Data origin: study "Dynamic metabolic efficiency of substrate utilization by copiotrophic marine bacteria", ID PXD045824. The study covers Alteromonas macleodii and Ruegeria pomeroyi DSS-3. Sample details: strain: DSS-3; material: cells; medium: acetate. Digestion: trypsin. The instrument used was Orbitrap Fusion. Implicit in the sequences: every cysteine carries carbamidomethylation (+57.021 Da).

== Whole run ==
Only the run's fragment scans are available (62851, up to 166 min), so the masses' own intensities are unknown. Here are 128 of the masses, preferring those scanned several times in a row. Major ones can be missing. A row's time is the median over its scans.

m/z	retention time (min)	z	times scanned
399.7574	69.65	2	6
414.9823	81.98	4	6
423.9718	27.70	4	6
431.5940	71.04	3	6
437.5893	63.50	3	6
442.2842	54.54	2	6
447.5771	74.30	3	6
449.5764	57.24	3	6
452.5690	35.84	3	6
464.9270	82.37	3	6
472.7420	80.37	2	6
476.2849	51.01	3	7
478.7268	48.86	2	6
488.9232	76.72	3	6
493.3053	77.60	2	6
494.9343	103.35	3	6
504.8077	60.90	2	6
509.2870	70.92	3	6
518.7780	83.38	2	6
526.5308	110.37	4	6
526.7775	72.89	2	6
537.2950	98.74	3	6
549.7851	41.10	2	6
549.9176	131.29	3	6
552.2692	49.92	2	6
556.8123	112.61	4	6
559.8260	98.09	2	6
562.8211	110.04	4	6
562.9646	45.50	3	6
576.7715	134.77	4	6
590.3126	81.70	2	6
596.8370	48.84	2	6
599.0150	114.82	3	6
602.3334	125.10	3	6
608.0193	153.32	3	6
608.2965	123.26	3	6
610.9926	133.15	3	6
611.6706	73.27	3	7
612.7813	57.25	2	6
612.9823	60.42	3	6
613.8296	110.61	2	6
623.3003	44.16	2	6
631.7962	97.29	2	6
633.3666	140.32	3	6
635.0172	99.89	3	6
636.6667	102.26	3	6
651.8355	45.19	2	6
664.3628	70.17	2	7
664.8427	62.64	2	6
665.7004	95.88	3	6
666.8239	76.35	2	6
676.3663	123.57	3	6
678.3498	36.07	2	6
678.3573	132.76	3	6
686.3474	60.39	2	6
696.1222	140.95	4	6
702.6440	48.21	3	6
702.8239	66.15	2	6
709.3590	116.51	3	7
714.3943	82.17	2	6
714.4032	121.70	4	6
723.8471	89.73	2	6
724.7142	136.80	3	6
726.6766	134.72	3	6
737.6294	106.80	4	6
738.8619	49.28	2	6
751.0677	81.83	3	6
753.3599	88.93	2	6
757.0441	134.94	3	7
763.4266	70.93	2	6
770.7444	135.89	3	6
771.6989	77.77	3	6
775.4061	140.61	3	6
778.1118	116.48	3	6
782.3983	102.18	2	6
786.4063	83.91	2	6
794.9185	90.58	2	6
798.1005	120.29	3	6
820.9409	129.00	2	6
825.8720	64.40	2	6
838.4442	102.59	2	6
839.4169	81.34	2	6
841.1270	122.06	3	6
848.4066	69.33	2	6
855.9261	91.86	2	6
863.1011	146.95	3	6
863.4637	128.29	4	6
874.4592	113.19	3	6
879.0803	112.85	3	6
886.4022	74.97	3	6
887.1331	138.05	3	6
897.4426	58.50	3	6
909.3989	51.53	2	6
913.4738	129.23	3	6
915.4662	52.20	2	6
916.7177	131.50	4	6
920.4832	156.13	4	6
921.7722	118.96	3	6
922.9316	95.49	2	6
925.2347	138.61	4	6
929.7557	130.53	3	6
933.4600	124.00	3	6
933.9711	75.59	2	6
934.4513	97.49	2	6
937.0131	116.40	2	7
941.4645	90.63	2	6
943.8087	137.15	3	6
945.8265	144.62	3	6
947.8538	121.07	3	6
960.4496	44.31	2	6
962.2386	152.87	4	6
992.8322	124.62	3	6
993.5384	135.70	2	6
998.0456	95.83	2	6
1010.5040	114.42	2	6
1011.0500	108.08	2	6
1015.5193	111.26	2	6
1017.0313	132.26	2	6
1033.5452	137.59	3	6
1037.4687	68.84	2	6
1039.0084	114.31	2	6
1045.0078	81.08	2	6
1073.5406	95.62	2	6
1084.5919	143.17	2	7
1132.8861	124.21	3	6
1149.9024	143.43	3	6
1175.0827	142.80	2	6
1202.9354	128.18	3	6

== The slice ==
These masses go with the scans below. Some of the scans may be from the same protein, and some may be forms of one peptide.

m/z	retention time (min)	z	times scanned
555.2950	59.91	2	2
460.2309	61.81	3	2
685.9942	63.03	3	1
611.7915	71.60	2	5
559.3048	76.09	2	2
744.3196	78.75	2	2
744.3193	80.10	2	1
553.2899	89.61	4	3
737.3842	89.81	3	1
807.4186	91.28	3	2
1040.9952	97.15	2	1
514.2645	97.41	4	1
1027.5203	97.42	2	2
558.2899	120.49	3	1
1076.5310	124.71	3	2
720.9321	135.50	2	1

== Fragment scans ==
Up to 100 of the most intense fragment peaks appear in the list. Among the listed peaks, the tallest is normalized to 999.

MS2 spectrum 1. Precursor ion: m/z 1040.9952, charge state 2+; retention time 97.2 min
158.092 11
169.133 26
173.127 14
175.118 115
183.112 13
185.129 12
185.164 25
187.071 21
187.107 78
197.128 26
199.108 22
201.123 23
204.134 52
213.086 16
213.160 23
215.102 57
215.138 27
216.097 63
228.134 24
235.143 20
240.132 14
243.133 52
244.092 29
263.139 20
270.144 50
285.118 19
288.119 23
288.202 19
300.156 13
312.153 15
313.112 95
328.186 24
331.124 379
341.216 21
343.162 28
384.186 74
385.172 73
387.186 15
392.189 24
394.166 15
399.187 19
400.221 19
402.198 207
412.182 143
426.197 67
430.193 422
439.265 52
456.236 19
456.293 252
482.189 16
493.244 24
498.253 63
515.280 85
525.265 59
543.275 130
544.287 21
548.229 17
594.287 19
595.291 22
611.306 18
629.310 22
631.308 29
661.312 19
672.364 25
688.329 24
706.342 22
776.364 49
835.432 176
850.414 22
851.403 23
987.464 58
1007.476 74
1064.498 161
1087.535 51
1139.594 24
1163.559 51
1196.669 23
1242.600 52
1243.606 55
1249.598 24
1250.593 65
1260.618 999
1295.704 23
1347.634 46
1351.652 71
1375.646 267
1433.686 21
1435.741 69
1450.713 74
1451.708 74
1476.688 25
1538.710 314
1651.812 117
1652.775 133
Peak annotations: y1 at 175.118, y2 at 288.202, y4 at 456.293, y6 at 672.364, y7 at 835.432, y9 at 1007.476, y10 at 1064.498, y11 at 1163.559, y12 at 1260.618, y13 at 1375.646, y13 2+ at 688.329, y14 at 1538.710, b3 at 216.097, b4 at 331.124, b5 at 430.193, b6 at 543.275, b7 at 706.342, y1-NH3 at 158.092, y4-NH3 at 439.265, y12-H2O at 1242.600, b4-H2O at 313.112, b5-H2O at 412.182, b6-H2O at 525.265, a5 at 402.198, a6 at 515.280, internal-PV-CO at 169.133, internal-AL at 185.129, internal-VI-CO at 185.164, internal-AD at 187.071, internal-DV-CO at 187.107, internal-PV at 197.128, internal-DP at 213.086, internal-VI at 213.160, internal-DV at 215.102, internal-GAD at 244.092, internal-DPV at 312.153, internal-DVI at 328.186, internal-GADV at 343.162, internal-SEPA at 385.172, internal-PVGGD at 426.197, y12-H2O isotope at 1243.606
Possible sequences: {"SGADVIYDPVGGDYSEPALR": "99%"}
Likely co-fragmented peptide: LEGETVVTYVHNAATTGMGK/2 at m/z 1039.51, with y2 at 204.134, b2 at 243.133, b3 at 300.156, y5 at 493.244, y6 at 594.287, b6 at 629.310, y10 at 987.464, y12 at 1249.598

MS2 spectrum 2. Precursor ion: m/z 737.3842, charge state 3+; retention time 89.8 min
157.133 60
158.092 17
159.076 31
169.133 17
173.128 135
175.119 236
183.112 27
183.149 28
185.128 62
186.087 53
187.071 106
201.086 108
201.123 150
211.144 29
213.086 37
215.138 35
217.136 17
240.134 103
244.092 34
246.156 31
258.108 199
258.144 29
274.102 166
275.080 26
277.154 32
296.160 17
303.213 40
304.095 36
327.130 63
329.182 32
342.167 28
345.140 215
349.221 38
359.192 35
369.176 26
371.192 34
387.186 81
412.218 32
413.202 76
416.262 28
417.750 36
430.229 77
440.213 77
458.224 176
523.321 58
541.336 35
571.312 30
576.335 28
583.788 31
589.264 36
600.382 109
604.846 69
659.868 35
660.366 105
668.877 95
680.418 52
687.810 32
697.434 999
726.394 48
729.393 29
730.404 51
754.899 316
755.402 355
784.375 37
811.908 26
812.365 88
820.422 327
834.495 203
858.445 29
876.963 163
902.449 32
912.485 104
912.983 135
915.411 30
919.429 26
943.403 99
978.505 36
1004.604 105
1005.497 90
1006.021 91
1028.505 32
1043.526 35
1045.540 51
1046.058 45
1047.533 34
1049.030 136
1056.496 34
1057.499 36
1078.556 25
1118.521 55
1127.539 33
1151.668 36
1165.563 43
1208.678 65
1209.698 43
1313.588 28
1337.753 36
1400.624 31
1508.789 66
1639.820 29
Peak annotations: y1 at 175.119, y2 at 303.213, y5 at 600.382, y6 at 697.434, y6 2+ at 349.221, y7 at 834.495, y7 2+ at 417.750, y9 at 1004.604, y10 at 1151.668, y10 2+ at 576.335, y11 at 1208.678, y11 2+ at 604.846, y12 2+ at 668.877, y13 2+ at 726.394, y14 at 1508.789, y14 2+ at 754.899, y15 at 1639.820, y15 2+ at 820.422, y16 2+ at 876.963, y17 2+ at 912.485, y20 2+ at 1049.030, b2 at 201.123, b3 at 258.144, b4 at 387.186, b5 at 458.224, b6 at 571.312, y1-NH3 at 158.092, y12-H2O 2+ at 659.868, y12-NH3 2+ at 660.366, y15-NH3 2+ at 811.908, b2-H2O at 183.112, b3-H2O at 240.134, b4-H2O at 369.176, b5-H2O at 440.213, a2 at 173.128, a4 at 359.192, a5 at 430.229, internal-AL-CO at 157.133, internal-GE-CO at 159.076, internal-AL at 185.128, internal-QG at 186.087, internal-GE at 187.071, internal-EA at 201.086, internal-DQ at 244.092, internal-GEA at 258.108, internal-SGE at 274.102, internal-PPT at 296.160, internal-MGD at 304.095, internal-SGEA at 345.140, internal-GEAL at 371.192, internal-PPTVK at 523.321, y14 2+ isotope at 755.402, y17 2+ isotope at 912.983
Possible sequences: {"ISGEALMGDQGFGLHPPTVKR": "99%"}

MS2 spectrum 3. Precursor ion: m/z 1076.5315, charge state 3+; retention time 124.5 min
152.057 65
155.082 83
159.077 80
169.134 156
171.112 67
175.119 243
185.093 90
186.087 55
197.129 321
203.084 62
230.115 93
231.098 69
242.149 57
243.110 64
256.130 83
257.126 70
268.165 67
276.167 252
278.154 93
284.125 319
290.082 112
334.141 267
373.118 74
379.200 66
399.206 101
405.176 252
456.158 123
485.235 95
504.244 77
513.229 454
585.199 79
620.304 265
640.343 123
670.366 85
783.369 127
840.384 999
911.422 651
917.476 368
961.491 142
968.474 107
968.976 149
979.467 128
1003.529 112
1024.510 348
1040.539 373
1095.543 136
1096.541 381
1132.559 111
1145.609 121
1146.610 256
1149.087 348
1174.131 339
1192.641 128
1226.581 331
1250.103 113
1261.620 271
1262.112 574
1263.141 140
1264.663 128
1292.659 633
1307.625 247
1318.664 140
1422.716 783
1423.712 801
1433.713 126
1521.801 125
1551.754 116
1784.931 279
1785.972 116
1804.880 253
Peak annotations: -
Possible sequences: none found

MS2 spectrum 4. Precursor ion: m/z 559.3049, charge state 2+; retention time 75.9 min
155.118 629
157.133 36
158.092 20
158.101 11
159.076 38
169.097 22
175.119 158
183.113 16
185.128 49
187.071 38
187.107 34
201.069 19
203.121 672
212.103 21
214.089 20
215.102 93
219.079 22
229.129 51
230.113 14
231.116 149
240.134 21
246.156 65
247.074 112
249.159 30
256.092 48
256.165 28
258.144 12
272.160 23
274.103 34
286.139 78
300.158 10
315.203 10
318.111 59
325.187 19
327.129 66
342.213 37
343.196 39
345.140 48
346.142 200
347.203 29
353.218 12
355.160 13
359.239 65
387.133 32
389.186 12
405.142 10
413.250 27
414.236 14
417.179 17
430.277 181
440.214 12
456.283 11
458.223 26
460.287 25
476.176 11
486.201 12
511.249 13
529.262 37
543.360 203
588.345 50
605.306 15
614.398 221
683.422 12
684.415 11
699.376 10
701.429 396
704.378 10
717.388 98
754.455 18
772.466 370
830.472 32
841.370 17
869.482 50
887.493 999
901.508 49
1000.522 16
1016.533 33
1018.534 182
Peak annotations: y1 at 175.119, y2 at 246.156, y3 at 359.239, y4 at 430.277, y5 at 543.360, y6 at 614.398, y7 at 701.429, y8 at 772.466, y9 at 887.493, y10 at 1018.534, b2 at 231.116, b3 at 346.142, b4 at 417.179, y1-NH3 at 158.092, y2-NH3 at 229.129, y3-NH3 at 342.213, y4-NH3 at 413.250, y7-H2O at 683.422, y8-H2O at 754.455, y9-H2O at 869.482, y10-H2O at 1000.522, b5-H2O at 486.201, a2 at 203.121, a4 at 389.186, internal-AI-CO at 157.133, internal-AS at 159.076, internal-AI at 185.128, internal-DA at 187.071, internal-ASA-H2O at 212.103, internal-MD-CO at 219.079, internal-ASA at 230.113, internal-MD at 247.074, internal-DAS-H2O at 256.092, internal-AIA at 256.165, internal-SAI at 272.160, internal-DAS at 274.103, internal-MDA at 318.111, internal-ASAI at 343.196, internal-DASA at 345.140, internal-MDAS at 405.142
Possible sequences: {"VMDASAIALAR": "99%"}

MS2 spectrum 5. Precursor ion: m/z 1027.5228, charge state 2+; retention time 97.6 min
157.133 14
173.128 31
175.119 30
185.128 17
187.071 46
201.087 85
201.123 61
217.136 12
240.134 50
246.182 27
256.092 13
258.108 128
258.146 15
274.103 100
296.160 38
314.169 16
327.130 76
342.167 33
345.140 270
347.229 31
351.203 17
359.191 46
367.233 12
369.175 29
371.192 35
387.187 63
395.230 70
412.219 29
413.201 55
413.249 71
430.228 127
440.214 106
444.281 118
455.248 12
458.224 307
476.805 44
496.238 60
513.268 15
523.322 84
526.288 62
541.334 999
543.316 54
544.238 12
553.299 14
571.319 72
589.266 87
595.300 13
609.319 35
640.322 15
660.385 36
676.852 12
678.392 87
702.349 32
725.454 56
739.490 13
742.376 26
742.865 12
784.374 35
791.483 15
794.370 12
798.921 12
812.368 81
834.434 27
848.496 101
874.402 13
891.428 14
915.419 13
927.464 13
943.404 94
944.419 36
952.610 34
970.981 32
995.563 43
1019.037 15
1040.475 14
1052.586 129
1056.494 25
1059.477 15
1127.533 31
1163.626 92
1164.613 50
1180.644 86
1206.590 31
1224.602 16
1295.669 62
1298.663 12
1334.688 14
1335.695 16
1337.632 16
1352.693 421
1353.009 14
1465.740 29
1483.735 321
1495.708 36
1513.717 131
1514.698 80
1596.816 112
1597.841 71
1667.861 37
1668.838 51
Compared with scan 2, this peptide measures about 156.10 Da lighter. Shared peaks include scan 2's b2, b3, b4 and b5. Shifted by that mass: that scan's y5 to 444.281 (y4 here), y6 to 541.334 (y5 here), y7 to 678.392 (y6 here), y9 to 848.496 (y8 here), y10 to 995.563 (y9 here).
Peak annotations: y2 at 246.182, y3 at 347.229, y4 at 444.281, y5 at 541.334, y6 at 678.392, y7 at 791.483, y8 at 848.496, y9 at 995.563, y10 at 1052.586, y11 at 1180.644, y12 at 1295.669, y13 at 1352.693, y13 2+ at 676.852, y14 at 1483.735, y14 2+ at 742.376, y15 at 1596.816, y15 2+ at 798.921, y16 at 1667.861, y16 2+ at 834.434, y18 2+ at 927.464, y19 2+ at 970.981, b2 at 201.123, b3 at 258.146, b4 at 387.187, b5 at 458.224, b7 at 702.349, b9 at 874.402, b11 at 1059.477, b15 at 1513.717, y5-H2O at 523.322, y6-H2O at 660.385, y11-NH3 at 1163.626, y13-H2O at 1334.688, y14-H2O at 1465.740, b3-H2O at 240.134, b4-H2O at 369.175, b5-H2O at 440.214, b6-H2O at 553.299, b15-H2O at 1495.708, a2 at 173.128, a4 at 359.191, a5 at 430.228, internal-AL-CO at 157.133, internal-AL at 185.128, internal-GE at 187.071, internal-EA at 201.087, internal-SGE-H2O at 256.092, internal-GEA at 258.108, internal-SGE at 274.103, internal-PPT at 296.160, internal-EAL at 314.169, internal-SGEA at 345.140, internal-GEAL at 371.192, internal-PPTV at 395.230, y13-H2O isotope at 1335.695
Possible sequences: {"ISGEALMGDQGFGLHPPTVK": "99%"}

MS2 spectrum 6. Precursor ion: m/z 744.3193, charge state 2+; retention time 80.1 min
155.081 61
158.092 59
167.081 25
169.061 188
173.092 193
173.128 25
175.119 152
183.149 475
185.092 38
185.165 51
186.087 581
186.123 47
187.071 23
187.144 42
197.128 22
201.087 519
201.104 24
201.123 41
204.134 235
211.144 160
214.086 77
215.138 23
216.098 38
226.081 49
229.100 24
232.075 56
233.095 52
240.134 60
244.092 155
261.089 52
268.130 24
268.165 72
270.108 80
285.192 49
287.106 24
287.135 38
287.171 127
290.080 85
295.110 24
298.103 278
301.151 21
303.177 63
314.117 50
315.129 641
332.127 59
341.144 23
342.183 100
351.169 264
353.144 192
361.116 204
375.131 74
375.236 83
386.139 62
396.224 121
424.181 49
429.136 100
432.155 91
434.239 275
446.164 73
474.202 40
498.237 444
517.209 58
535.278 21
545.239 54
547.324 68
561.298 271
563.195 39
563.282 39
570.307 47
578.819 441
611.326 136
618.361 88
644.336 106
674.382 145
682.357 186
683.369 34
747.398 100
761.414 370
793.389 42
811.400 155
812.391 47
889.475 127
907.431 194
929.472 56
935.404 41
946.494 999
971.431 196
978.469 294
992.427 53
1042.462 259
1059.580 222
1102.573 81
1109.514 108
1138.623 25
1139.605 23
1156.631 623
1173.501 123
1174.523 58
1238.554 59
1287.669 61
Peak annotations: y2 at 204.134, y3 at 351.169, y4 at 498.237, y5 at 611.326, y6 at 682.357, y7 at 811.400, y8 at 971.431, y9 at 1042.462, y10 at 1173.501, b2 at 186.087, b3 at 315.129, b5 at 517.209, y2-H2O at 186.123, y3-CH4SO at 287.171, y4-CH4SO at 434.239, y5-CH4SO at 547.324, y6-CH4SO at 618.361, y7-CH4SO at 747.398, y7-H2O at 793.389, y8-CH4SO at 907.431, y9-CH4SO at 978.469, y10-CH4SO at 1109.514, y11-CH4SO at 1238.554, b2-NH3 at 169.061, b3-NH3 at 298.103, a2 at 158.092, a3 at 287.135, internal-ACE at 361.116, internal-NEM at 375.131, internal-ACEA at 432.155, internal-CEAI at 474.202
Possible sequences: {"ANEMACEAIFM[Oxidation]GK": "99%"}
Likely co-fragmented peptide: AEMPIGQSIGETVR/2 at m/z 744.38, with y1 at 175.119, b2 at 201.087, b3 at 332.127, y3 at 375.236, y5 at 561.298, y6 at 674.382, y7 at 761.414, y8 at 889.475, y9 at 946.494, y10 at 1059.580, y11 at 1156.631, y12 at 1287.669

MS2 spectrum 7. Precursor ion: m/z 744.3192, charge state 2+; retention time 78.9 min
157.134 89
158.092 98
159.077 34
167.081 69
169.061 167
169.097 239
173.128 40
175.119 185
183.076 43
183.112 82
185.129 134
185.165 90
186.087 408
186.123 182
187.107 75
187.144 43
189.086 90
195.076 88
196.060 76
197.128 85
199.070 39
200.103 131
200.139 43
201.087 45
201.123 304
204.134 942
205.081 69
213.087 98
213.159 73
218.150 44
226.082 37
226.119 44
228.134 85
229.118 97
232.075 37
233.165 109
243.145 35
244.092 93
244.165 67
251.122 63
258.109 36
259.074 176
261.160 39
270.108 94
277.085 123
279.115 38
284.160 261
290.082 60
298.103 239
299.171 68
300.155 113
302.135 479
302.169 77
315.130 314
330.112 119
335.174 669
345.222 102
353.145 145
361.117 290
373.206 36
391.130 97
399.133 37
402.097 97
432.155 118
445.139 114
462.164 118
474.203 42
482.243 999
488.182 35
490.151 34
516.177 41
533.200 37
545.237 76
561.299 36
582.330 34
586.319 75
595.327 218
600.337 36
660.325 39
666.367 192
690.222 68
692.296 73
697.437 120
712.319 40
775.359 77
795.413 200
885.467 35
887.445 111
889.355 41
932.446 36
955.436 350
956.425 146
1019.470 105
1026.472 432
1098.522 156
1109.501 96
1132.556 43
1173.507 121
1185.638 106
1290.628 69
Same precursor as scan 6. A modification may sit on another residue here, which would move the fragments between the two sites. The peaks in common include scan 6's b2, b3, y2 and y10.
Peak annotations: y2 at 204.134, y3 at 335.174, y4 at 482.243, y5 at 595.327, y6 at 666.367, y7 at 795.413, y8 at 955.436, y9 at 1026.472, y10 at 1173.507, b2 at 186.087, b3 at 315.130, b4 at 462.164, b5 at 533.200, y2-H2O at 186.123, y2-NH3 at 187.107, b2-NH3 at 169.061, b3-NH3 at 298.103, b4-NH3 at 445.139, b5-NH3 at 516.177, a2 at 158.092, precursor-CH4SO 2+ at 712.319, internal-AI-CO at 157.134, internal-EA-H2O at 183.076, internal-AI at 185.129, internal-EA at 201.087, internal-NE-H2O at 226.082, internal-AC at 232.075, internal-IF-CO at 233.165, internal-NE at 244.092, internal-FM-CO at 251.122, internal-EM[Oxidation]-H2O at 259.074, internal-IF at 261.160, internal-EM[Oxidation] at 277.085, internal-FM at 279.115, internal-CE at 290.082, internal-ACE at 361.117, internal-NEM[Oxidation] at 391.130, internal-ACEA at 432.155, internal-CEAI at 474.203
Possible sequences: {"ANEM[Oxidation]ACEAIFMGK": "99%"}

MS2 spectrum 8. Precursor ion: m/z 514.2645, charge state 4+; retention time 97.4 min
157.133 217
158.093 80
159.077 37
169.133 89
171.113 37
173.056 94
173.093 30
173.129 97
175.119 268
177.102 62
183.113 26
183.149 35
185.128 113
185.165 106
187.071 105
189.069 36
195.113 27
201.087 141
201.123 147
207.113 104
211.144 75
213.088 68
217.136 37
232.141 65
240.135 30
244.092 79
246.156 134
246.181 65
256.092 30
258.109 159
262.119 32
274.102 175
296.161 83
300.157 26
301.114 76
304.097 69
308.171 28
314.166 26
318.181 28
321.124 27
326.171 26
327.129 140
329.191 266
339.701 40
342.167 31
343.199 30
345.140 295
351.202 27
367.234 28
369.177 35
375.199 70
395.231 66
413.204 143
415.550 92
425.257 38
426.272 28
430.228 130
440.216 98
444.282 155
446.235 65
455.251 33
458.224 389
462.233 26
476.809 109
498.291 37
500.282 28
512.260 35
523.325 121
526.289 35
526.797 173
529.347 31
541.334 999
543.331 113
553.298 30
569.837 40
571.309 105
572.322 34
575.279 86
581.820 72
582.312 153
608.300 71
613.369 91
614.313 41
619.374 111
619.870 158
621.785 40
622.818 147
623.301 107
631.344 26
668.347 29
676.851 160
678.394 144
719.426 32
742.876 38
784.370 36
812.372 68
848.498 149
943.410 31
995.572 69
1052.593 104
The same neutral mass as scan 5, in a different charge state and at about the same time. The peaks in common include that scan's y2, y4, y5, y6, y8, y9, y10 and y13 2+.
Peak annotations: y2 at 246.181, y4 at 444.282, y5 at 541.334, y6 at 678.394, y6 2+ at 339.701, y8 at 848.498, y9 at 995.572, y9 2+ at 498.291, y10 at 1052.593, y10 2+ at 526.797, y13 2+ at 676.851, b2 at 201.123, b5 at 458.224, b6 at 571.309, y4-H2O at 426.272, y5-H2O at 523.325, y11-H2O 2+ at 581.820, y11-NH3 2+ at 582.312, y13-NH3 2+ at 668.347, b2-H2O at 183.113, b3-H2O at 240.135, b4-H2O at 369.177, b5-H2O at 440.216, b6-H2O at 553.298, a2 at 173.129, a5 at 430.228, internal-SGE-H2O at 256.092, internal-GEA at 258.109, internal-GFG at 262.119, internal-SGE at 274.102, internal-PPT at 296.161, internal-GDQ at 301.114, internal-MGD at 304.097, internal-GLH at 308.171, internal-FGL at 318.181, internal-SGEA at 345.140, internal-PPTV at 395.231
Possible sequences: {"ISGEALMGDQGFGLHPPTVK": "99%"}

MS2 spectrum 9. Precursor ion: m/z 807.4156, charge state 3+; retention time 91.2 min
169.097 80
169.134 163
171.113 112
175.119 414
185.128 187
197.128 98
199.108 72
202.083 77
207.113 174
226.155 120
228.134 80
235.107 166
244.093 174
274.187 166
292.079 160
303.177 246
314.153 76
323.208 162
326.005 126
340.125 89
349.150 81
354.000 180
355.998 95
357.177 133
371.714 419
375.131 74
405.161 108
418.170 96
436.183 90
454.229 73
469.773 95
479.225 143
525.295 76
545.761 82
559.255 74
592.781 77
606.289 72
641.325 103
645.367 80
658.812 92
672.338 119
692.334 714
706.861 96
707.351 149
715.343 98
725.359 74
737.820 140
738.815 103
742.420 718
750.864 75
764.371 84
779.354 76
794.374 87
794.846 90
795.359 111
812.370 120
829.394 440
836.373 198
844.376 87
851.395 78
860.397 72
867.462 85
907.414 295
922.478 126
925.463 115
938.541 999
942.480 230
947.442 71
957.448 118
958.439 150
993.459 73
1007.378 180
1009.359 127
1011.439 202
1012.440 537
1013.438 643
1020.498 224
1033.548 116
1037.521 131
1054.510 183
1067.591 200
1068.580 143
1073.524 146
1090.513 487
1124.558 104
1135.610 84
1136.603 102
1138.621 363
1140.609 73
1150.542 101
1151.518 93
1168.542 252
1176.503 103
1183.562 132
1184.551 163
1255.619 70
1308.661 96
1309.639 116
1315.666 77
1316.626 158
Peak annotations: y1 at 175.119, y2 at 274.187, y6 at 645.367, y7 at 742.420, y7 2+ at 371.714, y9 at 938.541, y9 2+ at 469.773, y10 at 1067.591, y11 at 1138.621, b2 at 199.108, b9 at 812.370, b10 at 925.463, b11 at 1054.510, b12 at 1168.542, y10-H2O 2+ at 525.295, b9-H2O at 794.374, b12-H2O at 1150.542, b12-NH3 at 1151.518, a2 at 171.113, a3 at 228.134, internal-LEN at 357.177
Possible sequences: {"TPGGPDSLSLENIAEPVPGKGEVR as its M+1 isotope": "75%", "TPGGPDSLSLEN[Deamidated]IAEPVPGKGEVR": "25%"}

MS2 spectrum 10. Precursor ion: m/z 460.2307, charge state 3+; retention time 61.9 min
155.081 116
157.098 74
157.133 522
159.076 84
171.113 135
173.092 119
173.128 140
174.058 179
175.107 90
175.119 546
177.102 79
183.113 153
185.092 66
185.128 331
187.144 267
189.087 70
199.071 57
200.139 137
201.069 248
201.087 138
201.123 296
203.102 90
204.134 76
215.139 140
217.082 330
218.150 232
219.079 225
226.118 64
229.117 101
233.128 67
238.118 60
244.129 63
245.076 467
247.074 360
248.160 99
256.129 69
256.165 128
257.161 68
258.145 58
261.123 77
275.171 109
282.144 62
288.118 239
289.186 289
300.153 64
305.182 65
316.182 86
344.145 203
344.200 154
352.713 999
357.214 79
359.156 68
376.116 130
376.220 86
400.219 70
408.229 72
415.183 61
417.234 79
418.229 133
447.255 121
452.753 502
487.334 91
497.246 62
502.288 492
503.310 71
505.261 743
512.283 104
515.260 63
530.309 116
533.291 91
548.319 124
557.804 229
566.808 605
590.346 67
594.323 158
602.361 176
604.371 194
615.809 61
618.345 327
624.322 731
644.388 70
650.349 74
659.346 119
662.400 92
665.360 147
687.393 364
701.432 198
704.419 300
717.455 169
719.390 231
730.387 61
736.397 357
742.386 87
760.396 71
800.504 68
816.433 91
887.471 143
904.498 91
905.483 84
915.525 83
Peak annotations: y1 at 175.119, y5 at 704.419, y5 2+ at 352.713, y6 2+ at 417.234, y7 at 904.498, y7 2+ at 452.753, y8 2+ at 502.288, y9 2+ at 566.808, y10 2+ at 624.322, b2 at 247.074, b3 at 376.116, y4-NH3 at 590.346, y5-NH3 at 687.393, y5-NH3 2+ at 344.200, y6-NH3 at 816.433, y6-H2O 2+ at 408.229, y7-NH3 at 887.471, y9-H2O 2+ at 557.804, y10-NH3 2+ at 615.809, a2 at 219.079, internal-EVA-H2O at 282.144, internal-EVA at 300.153, internal-DEV at 344.145, internal-DEVA at 415.183, internal-PYIR at 530.309
Possible sequences: {"MDEVAEPYIRR": "99%"}
Likely co-fragmented peptide: VTGGM[Oxidation]DVVDAIKR/3 at m/z 459.58, with b2 at 201.123, b3 at 258.145, y4 at 487.334, y5 at 602.361, y6 at 701.432, y8 at 915.525

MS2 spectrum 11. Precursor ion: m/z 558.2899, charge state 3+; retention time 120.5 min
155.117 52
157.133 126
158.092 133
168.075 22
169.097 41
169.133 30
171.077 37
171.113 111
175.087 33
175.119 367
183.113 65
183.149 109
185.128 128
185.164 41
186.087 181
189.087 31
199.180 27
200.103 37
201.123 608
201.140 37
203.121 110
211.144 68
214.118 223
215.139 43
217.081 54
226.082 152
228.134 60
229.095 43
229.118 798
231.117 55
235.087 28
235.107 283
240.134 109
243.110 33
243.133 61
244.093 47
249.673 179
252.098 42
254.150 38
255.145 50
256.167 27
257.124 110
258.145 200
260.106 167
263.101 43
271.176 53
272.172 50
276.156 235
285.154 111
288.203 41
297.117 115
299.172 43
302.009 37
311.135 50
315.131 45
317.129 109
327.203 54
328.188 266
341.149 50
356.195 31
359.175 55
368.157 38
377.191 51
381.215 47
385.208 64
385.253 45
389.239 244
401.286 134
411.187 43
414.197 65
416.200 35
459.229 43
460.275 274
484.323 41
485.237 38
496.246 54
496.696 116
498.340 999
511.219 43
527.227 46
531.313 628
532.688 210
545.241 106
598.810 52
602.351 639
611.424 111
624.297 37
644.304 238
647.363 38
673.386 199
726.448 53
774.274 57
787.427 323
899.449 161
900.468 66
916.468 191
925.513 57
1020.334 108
Peak annotations: y2 at 276.156, y3 at 389.239, y4 at 460.275, y5 at 531.313, y6 at 602.351, y7 at 673.386, y8 at 787.427, y9 at 916.468, b2 at 229.118, b3 at 328.188, b4 at 459.229, b6 at 644.304, y2-H2O at 258.145, y8-H2O 2+ at 385.208, y9-NH3 at 899.449, y12-H2O 2+ at 598.810, a2 at 201.123, internal-AL-CO at 157.133, internal-QG-CO at 158.092, internal-GL at 171.113, internal-AL at 185.128, internal-QG at 186.087, internal-VM-CO at 203.121, internal-AAA at 214.118, internal-LE-CO at 215.139, internal-EN-H2O at 226.082, internal-VM at 231.117, internal-LE at 243.133, internal-EN at 244.093, internal-AAL at 256.167, internal-NAA at 257.124, internal-MQ at 260.106, internal-AAAA at 285.154, internal-ENA-H2O at 297.117, internal-QGL at 299.172, internal-ENA at 315.131, internal-MQG at 317.129, internal-AAAL at 327.203, internal-VMQ at 359.175, internal-GLEN at 414.197
Possible sequences: {"VEVMQGLENAAAALEK": "99%"}

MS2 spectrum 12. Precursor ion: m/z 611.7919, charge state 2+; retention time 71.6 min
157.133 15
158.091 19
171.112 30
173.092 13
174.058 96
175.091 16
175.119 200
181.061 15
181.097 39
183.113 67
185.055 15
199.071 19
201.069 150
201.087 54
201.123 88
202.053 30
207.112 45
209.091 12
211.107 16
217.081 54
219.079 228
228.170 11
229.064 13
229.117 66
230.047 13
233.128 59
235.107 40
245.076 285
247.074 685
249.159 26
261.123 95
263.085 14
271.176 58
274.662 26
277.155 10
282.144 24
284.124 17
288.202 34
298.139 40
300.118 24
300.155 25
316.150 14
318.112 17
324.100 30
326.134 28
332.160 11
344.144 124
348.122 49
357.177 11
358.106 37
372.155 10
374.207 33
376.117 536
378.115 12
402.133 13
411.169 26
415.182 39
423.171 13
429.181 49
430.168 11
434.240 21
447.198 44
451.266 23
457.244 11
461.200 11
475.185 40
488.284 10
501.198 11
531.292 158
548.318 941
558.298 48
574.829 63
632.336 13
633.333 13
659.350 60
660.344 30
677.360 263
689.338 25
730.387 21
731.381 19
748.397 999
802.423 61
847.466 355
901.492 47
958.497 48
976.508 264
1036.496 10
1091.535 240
Against scan 10, the neutral mass is about 156.10 Da lighter. Recurring here: that scan's b2, b3 and y1. Moved by the same mass: that scan's y5 to 548.318 (y4 here), y7 to 748.397 (y6 here).
Peak annotations: y1 at 175.119, y2 at 288.202, y3 at 451.266, y4 at 548.318, y5 at 677.360, y6 at 748.397, y7 at 847.466, y8 at 976.508, y9 at 1091.535, b2 at 247.074, b3 at 376.117, b4 at 475.185, y1-NH3 at 158.091, y2-NH3 at 271.176, y3-NH3 at 434.240, y4-NH3 at 531.292, y5-H2O at 659.350, y6-H2O at 730.387, y8-H2O at 958.497, b2-H2O at 229.064, b3-H2O at 358.106, a2 at 219.079, a3 at 348.122, internal-VA at 171.112, internal-AE-CO at 173.092, internal-AE at 201.087, internal-EV-CO at 201.123, internal-EV-H2O at 211.107, internal-DE-CO at 217.081, internal-EV at 229.117, internal-PY-CO at 233.128, internal-DE at 245.076, internal-YI-CO at 249.159, internal-PY at 261.123, internal-YI at 277.155, internal-EVA-H2O at 282.144, internal-AEP at 298.139, internal-EVA at 300.155, internal-DEV-H2O at 326.134, internal-DEV at 344.144, internal-PYI at 374.207, internal-DEVA at 415.182, internal-AEPY at 461.200
Possible sequences: {"MDEVAEPYIR": "99%"}

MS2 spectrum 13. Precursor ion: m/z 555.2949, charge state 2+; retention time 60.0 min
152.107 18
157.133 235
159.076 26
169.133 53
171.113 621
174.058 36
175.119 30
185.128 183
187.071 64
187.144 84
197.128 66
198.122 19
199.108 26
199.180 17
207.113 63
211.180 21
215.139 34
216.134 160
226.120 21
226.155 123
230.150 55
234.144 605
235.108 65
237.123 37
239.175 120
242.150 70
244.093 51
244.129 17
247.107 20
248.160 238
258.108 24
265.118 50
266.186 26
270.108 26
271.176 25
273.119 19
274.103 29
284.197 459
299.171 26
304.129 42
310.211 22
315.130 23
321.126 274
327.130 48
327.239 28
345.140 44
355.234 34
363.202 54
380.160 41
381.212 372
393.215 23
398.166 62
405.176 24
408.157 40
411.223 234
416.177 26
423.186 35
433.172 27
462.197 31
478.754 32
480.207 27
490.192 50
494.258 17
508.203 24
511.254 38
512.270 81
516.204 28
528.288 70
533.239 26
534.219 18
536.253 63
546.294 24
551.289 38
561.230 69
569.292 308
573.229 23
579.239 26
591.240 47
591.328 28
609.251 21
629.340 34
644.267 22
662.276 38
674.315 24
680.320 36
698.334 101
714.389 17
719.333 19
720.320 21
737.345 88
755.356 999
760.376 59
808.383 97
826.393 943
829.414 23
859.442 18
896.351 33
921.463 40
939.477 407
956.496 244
Peak annotations: y2 at 248.160, y3 at 411.223, y4 at 512.270, y5 at 569.292, y6 at 698.334, y7 at 755.356, y8 at 826.393, y9 at 939.477, b2 at 171.113, b3 at 284.197, b4 at 355.234, y2-H2O at 230.150, y3-H2O at 393.215, y4-H2O at 494.258, y6-H2O at 680.320, y7-H2O at 737.345, y8-H2O at 808.383, y9-H2O at 921.463, b3-H2O at 266.186, a4 at 327.239, precursor-H2O 2+ at 546.294, internal-LA-CO at 157.133, internal-GT at 159.076, internal-LA at 185.128, internal-GE at 187.071, internal-TY-CO at 237.123, internal-LAG at 242.150, internal-GEG at 244.093, internal-TY-H2O at 247.107, internal-AGE at 258.108, internal-TY at 265.118, internal-AGEG at 315.130, internal-GEGT at 345.140, internal-GTYT at 423.186
Possible sequences: {"GILAGEGTYTK": "99%"}

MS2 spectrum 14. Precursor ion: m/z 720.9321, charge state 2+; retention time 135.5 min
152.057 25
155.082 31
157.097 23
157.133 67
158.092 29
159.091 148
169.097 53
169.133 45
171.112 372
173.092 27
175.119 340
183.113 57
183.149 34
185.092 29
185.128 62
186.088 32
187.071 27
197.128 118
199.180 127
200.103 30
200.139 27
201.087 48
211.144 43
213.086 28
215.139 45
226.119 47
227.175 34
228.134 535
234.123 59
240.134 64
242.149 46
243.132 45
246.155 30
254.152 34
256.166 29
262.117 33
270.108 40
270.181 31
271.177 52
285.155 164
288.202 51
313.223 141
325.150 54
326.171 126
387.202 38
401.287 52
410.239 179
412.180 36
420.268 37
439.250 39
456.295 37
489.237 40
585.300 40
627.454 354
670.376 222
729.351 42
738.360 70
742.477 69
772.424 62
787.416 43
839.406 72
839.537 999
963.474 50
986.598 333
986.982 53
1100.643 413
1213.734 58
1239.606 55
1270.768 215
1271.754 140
Peak annotations: y1 at 175.119, y2 at 288.202, y3 at 401.287, y5 at 627.454, y6 at 742.477, y7 at 839.537, y7 2+ at 420.268, y8 at 986.598, y9 at 1100.643, y10 at 1213.734, y11 at 1270.768, b2 at 171.112, b3 at 228.134, y1-NH3 at 158.092, y2-NH3 at 271.177, b6-NH3 at 585.300, a3 at 200.139, internal-VG at 157.097, internal-PD-CO at 185.092, internal-LL-CO at 199.180, internal-PD at 213.086, internal-LL at 227.175, internal-NF-CO at 234.123, internal-NF at 262.117, internal-VGL at 270.181, internal-GLN at 285.155, internal-PDL at 326.171
Possible sequences: {"AVGLNFPDLLIIR": "99%"}

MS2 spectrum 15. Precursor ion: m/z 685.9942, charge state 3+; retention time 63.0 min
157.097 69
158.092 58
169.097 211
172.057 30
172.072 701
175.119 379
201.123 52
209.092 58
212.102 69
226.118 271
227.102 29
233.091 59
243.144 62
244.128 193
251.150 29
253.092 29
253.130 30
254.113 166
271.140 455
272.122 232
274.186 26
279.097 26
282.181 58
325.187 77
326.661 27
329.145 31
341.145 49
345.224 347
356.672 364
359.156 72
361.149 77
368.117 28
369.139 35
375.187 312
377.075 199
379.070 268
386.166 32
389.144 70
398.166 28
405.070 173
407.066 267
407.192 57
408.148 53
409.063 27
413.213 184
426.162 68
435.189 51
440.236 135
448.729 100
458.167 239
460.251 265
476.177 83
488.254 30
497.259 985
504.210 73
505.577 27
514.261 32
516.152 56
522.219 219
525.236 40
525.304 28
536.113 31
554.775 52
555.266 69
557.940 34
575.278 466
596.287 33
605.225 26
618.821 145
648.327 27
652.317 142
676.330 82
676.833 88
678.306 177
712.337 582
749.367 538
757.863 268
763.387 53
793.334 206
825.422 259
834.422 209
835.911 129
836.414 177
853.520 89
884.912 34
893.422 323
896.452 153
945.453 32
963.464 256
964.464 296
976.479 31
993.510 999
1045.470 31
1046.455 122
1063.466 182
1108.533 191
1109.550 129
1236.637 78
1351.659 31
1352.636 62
Peak annotations: y1 at 175.119, y2 at 274.186, y3 at 345.224, y4 at 460.251, y5 at 575.278, y6 at 712.337, y6 2+ at 356.672, y7 at 825.422, y7 2+ at 413.213, y8 at 896.452, y8 2+ at 448.729, y9 at 993.510, y9 2+ at 497.259, y10 at 1108.533, y10 2+ at 554.775, y11 at 1236.637, y11 2+ at 618.821, y12 at 1351.659, y12 2+ at 676.330, y13 2+ at 757.863, y15 2+ at 835.911, y16 2+ at 893.422, b2 at 172.072, b3 at 271.140, b4 at 386.166, b10 at 1063.466, y1-NH3 at 158.092, y9-NH3 at 976.479, y9-H2O 2+ at 488.254, y16-NH3 2+ at 884.912, b3-H2O at 253.130, b3-NH3 at 254.113, b4-NH3 at 369.139, b5-NH3 at 426.162, a3 at 243.144, internal-GV at 157.097, internal-PA at 169.097, internal-DK at 244.128, internal-LH at 251.150, internal-HD at 253.092, internal-GVD at 272.122, internal-YD at 279.097, internal-PAL at 282.181, internal-GVDG at 329.145, internal-DKD at 359.156, internal-HDD at 368.117, internal-YDK at 407.192, internal-DGVY at 435.189, internal-YDKD at 522.219, y12 2+ isotope at 676.833, y15 2+ isotope at 836.414
Possible sequences: {"NGVDGVYDKDPALHDDAVR": "99%"}

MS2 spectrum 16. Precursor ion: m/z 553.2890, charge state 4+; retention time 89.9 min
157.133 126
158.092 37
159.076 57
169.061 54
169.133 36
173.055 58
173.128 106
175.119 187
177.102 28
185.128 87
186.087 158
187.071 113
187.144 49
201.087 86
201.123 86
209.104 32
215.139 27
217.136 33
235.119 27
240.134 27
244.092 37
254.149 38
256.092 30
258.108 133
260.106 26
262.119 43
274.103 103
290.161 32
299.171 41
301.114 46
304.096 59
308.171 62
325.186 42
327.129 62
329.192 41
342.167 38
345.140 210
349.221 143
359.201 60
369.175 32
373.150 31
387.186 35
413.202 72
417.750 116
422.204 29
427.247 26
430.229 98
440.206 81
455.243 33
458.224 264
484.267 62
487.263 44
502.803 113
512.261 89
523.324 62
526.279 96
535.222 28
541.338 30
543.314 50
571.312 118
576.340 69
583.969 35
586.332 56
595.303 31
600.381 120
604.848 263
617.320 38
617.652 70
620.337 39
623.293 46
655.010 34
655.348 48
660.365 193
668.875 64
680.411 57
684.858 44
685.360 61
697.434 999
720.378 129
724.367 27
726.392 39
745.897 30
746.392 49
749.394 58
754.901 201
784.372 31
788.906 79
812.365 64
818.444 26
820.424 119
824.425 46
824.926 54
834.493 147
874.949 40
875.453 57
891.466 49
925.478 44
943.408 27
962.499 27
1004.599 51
Same neutral mass as scan 2, at another charge and at about the same time. The peaks in common include scan 2's y7 2+, y9, y10 2+, y11 2+, y12 2+, y13 2+, y14 2+ and y15 2+.
Peak annotations: y1 at 175.119, y5 at 600.381, y6 at 697.434, y6 2+ at 349.221, y7 at 834.493, y7 2+ at 417.750, y9 at 1004.599, y9 2+ at 502.803, y10 2+ at 576.340, y11 2+ at 604.848, y12 2+ at 668.875, y13 2+ at 726.392, y14 2+ at 754.901, y15 2+ at 820.424, b2 at 201.123, b4 at 387.186, b5 at 458.224, b6 at 571.312, y1-NH3 at 158.092, y6-NH3 at 680.411, y12-NH3 2+ at 660.365, y14-H2O 2+ at 745.897, y14-NH3 2+ at 746.392, b3-H2O at 240.134, b4-H2O at 369.175, a2 at 173.128, a5 at 430.229, a6 at 543.314, internal-AL-CO at 157.133, internal-GE-CO at 159.076, internal-GE-H2O at 169.061, internal-GD at 173.055, internal-AL at 185.128, internal-QG at 186.087, internal-GE at 187.071, internal-EA at 201.087, internal-HP at 235.119, internal-DQ at 244.092, internal-SGE-H2O at 256.092, internal-GEA at 258.108, internal-GFG at 262.119, internal-SGE at 274.103, internal-GDQ at 301.114, internal-MGD at 304.096, internal-GLH at 308.171, internal-SGEA at 345.140, internal-FGLH at 455.243, internal-PPTVK at 523.324
Possible sequences: {"ISGEALMGDQGFGLHPPTVKR": "99%"}

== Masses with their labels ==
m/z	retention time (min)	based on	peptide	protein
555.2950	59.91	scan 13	GILAGEGTYTK	pyrH
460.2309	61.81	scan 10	MDEVAEPYIRR	pyrH
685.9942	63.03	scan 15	NGVDGVYDKDPALHDDAVR	pyrH
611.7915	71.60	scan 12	MDEVAEPYIR	pyrH
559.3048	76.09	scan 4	VMDASAIALAR	pyrH
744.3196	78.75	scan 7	ANEM[Oxidation]ACEAIFMGK	pyrH
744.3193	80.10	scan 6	ANEMACEAIFM[Oxidation]GK	pyrH
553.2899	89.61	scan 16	ISGEALMGDQGFGLHPPTVKR	pyrH
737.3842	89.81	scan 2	ISGEALMGDQGFGLHPPTVKR	pyrH
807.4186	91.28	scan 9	TPGGPDSLSLENIAEPVPGKGEVR as its M+1 isotope (uncertain)	Oxidoreductase, zinc-binding dehydrogenase family (Q5LQE2)
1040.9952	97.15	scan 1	SGADVIYDPVGGDYSEPALR	Oxidoreductase, zinc-binding dehydrogenase family (Q5LQE2)
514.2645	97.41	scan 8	ISGEALMGDQGFGLHPPTVK	pyrH
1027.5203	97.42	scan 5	ISGEALMGDQGFGLHPPTVK	pyrH
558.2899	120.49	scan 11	VEVMQGLENAAAALEK	Oxidoreductase, zinc-binding dehydrogenase family (Q5LQE2)
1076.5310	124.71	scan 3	no label	-
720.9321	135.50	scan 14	AVGLNFPDLLIIR	Oxidoreductase, zinc-binding dehydrogenase family (Q5LQE2)

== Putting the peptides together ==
- Scans 1, 9, 11 and 14: 4 peptides of Oxidoreductase, zinc-binding dehydrogenase family (SPO2548, Q5LQE2). These scans cover residues 9-32, 37-49, 213-232 and 300-315 of its 330 residues.
- Scans 2, 4, 5, 6, 7, 8, 10, 12, 13, 15 and 16: 8 peptides of Uridylate kinase (pyrH, Q5LSV4). These scans cover residues 25-45, 119-129, 162-193, 209-219 and 238-248 of its 251 residues.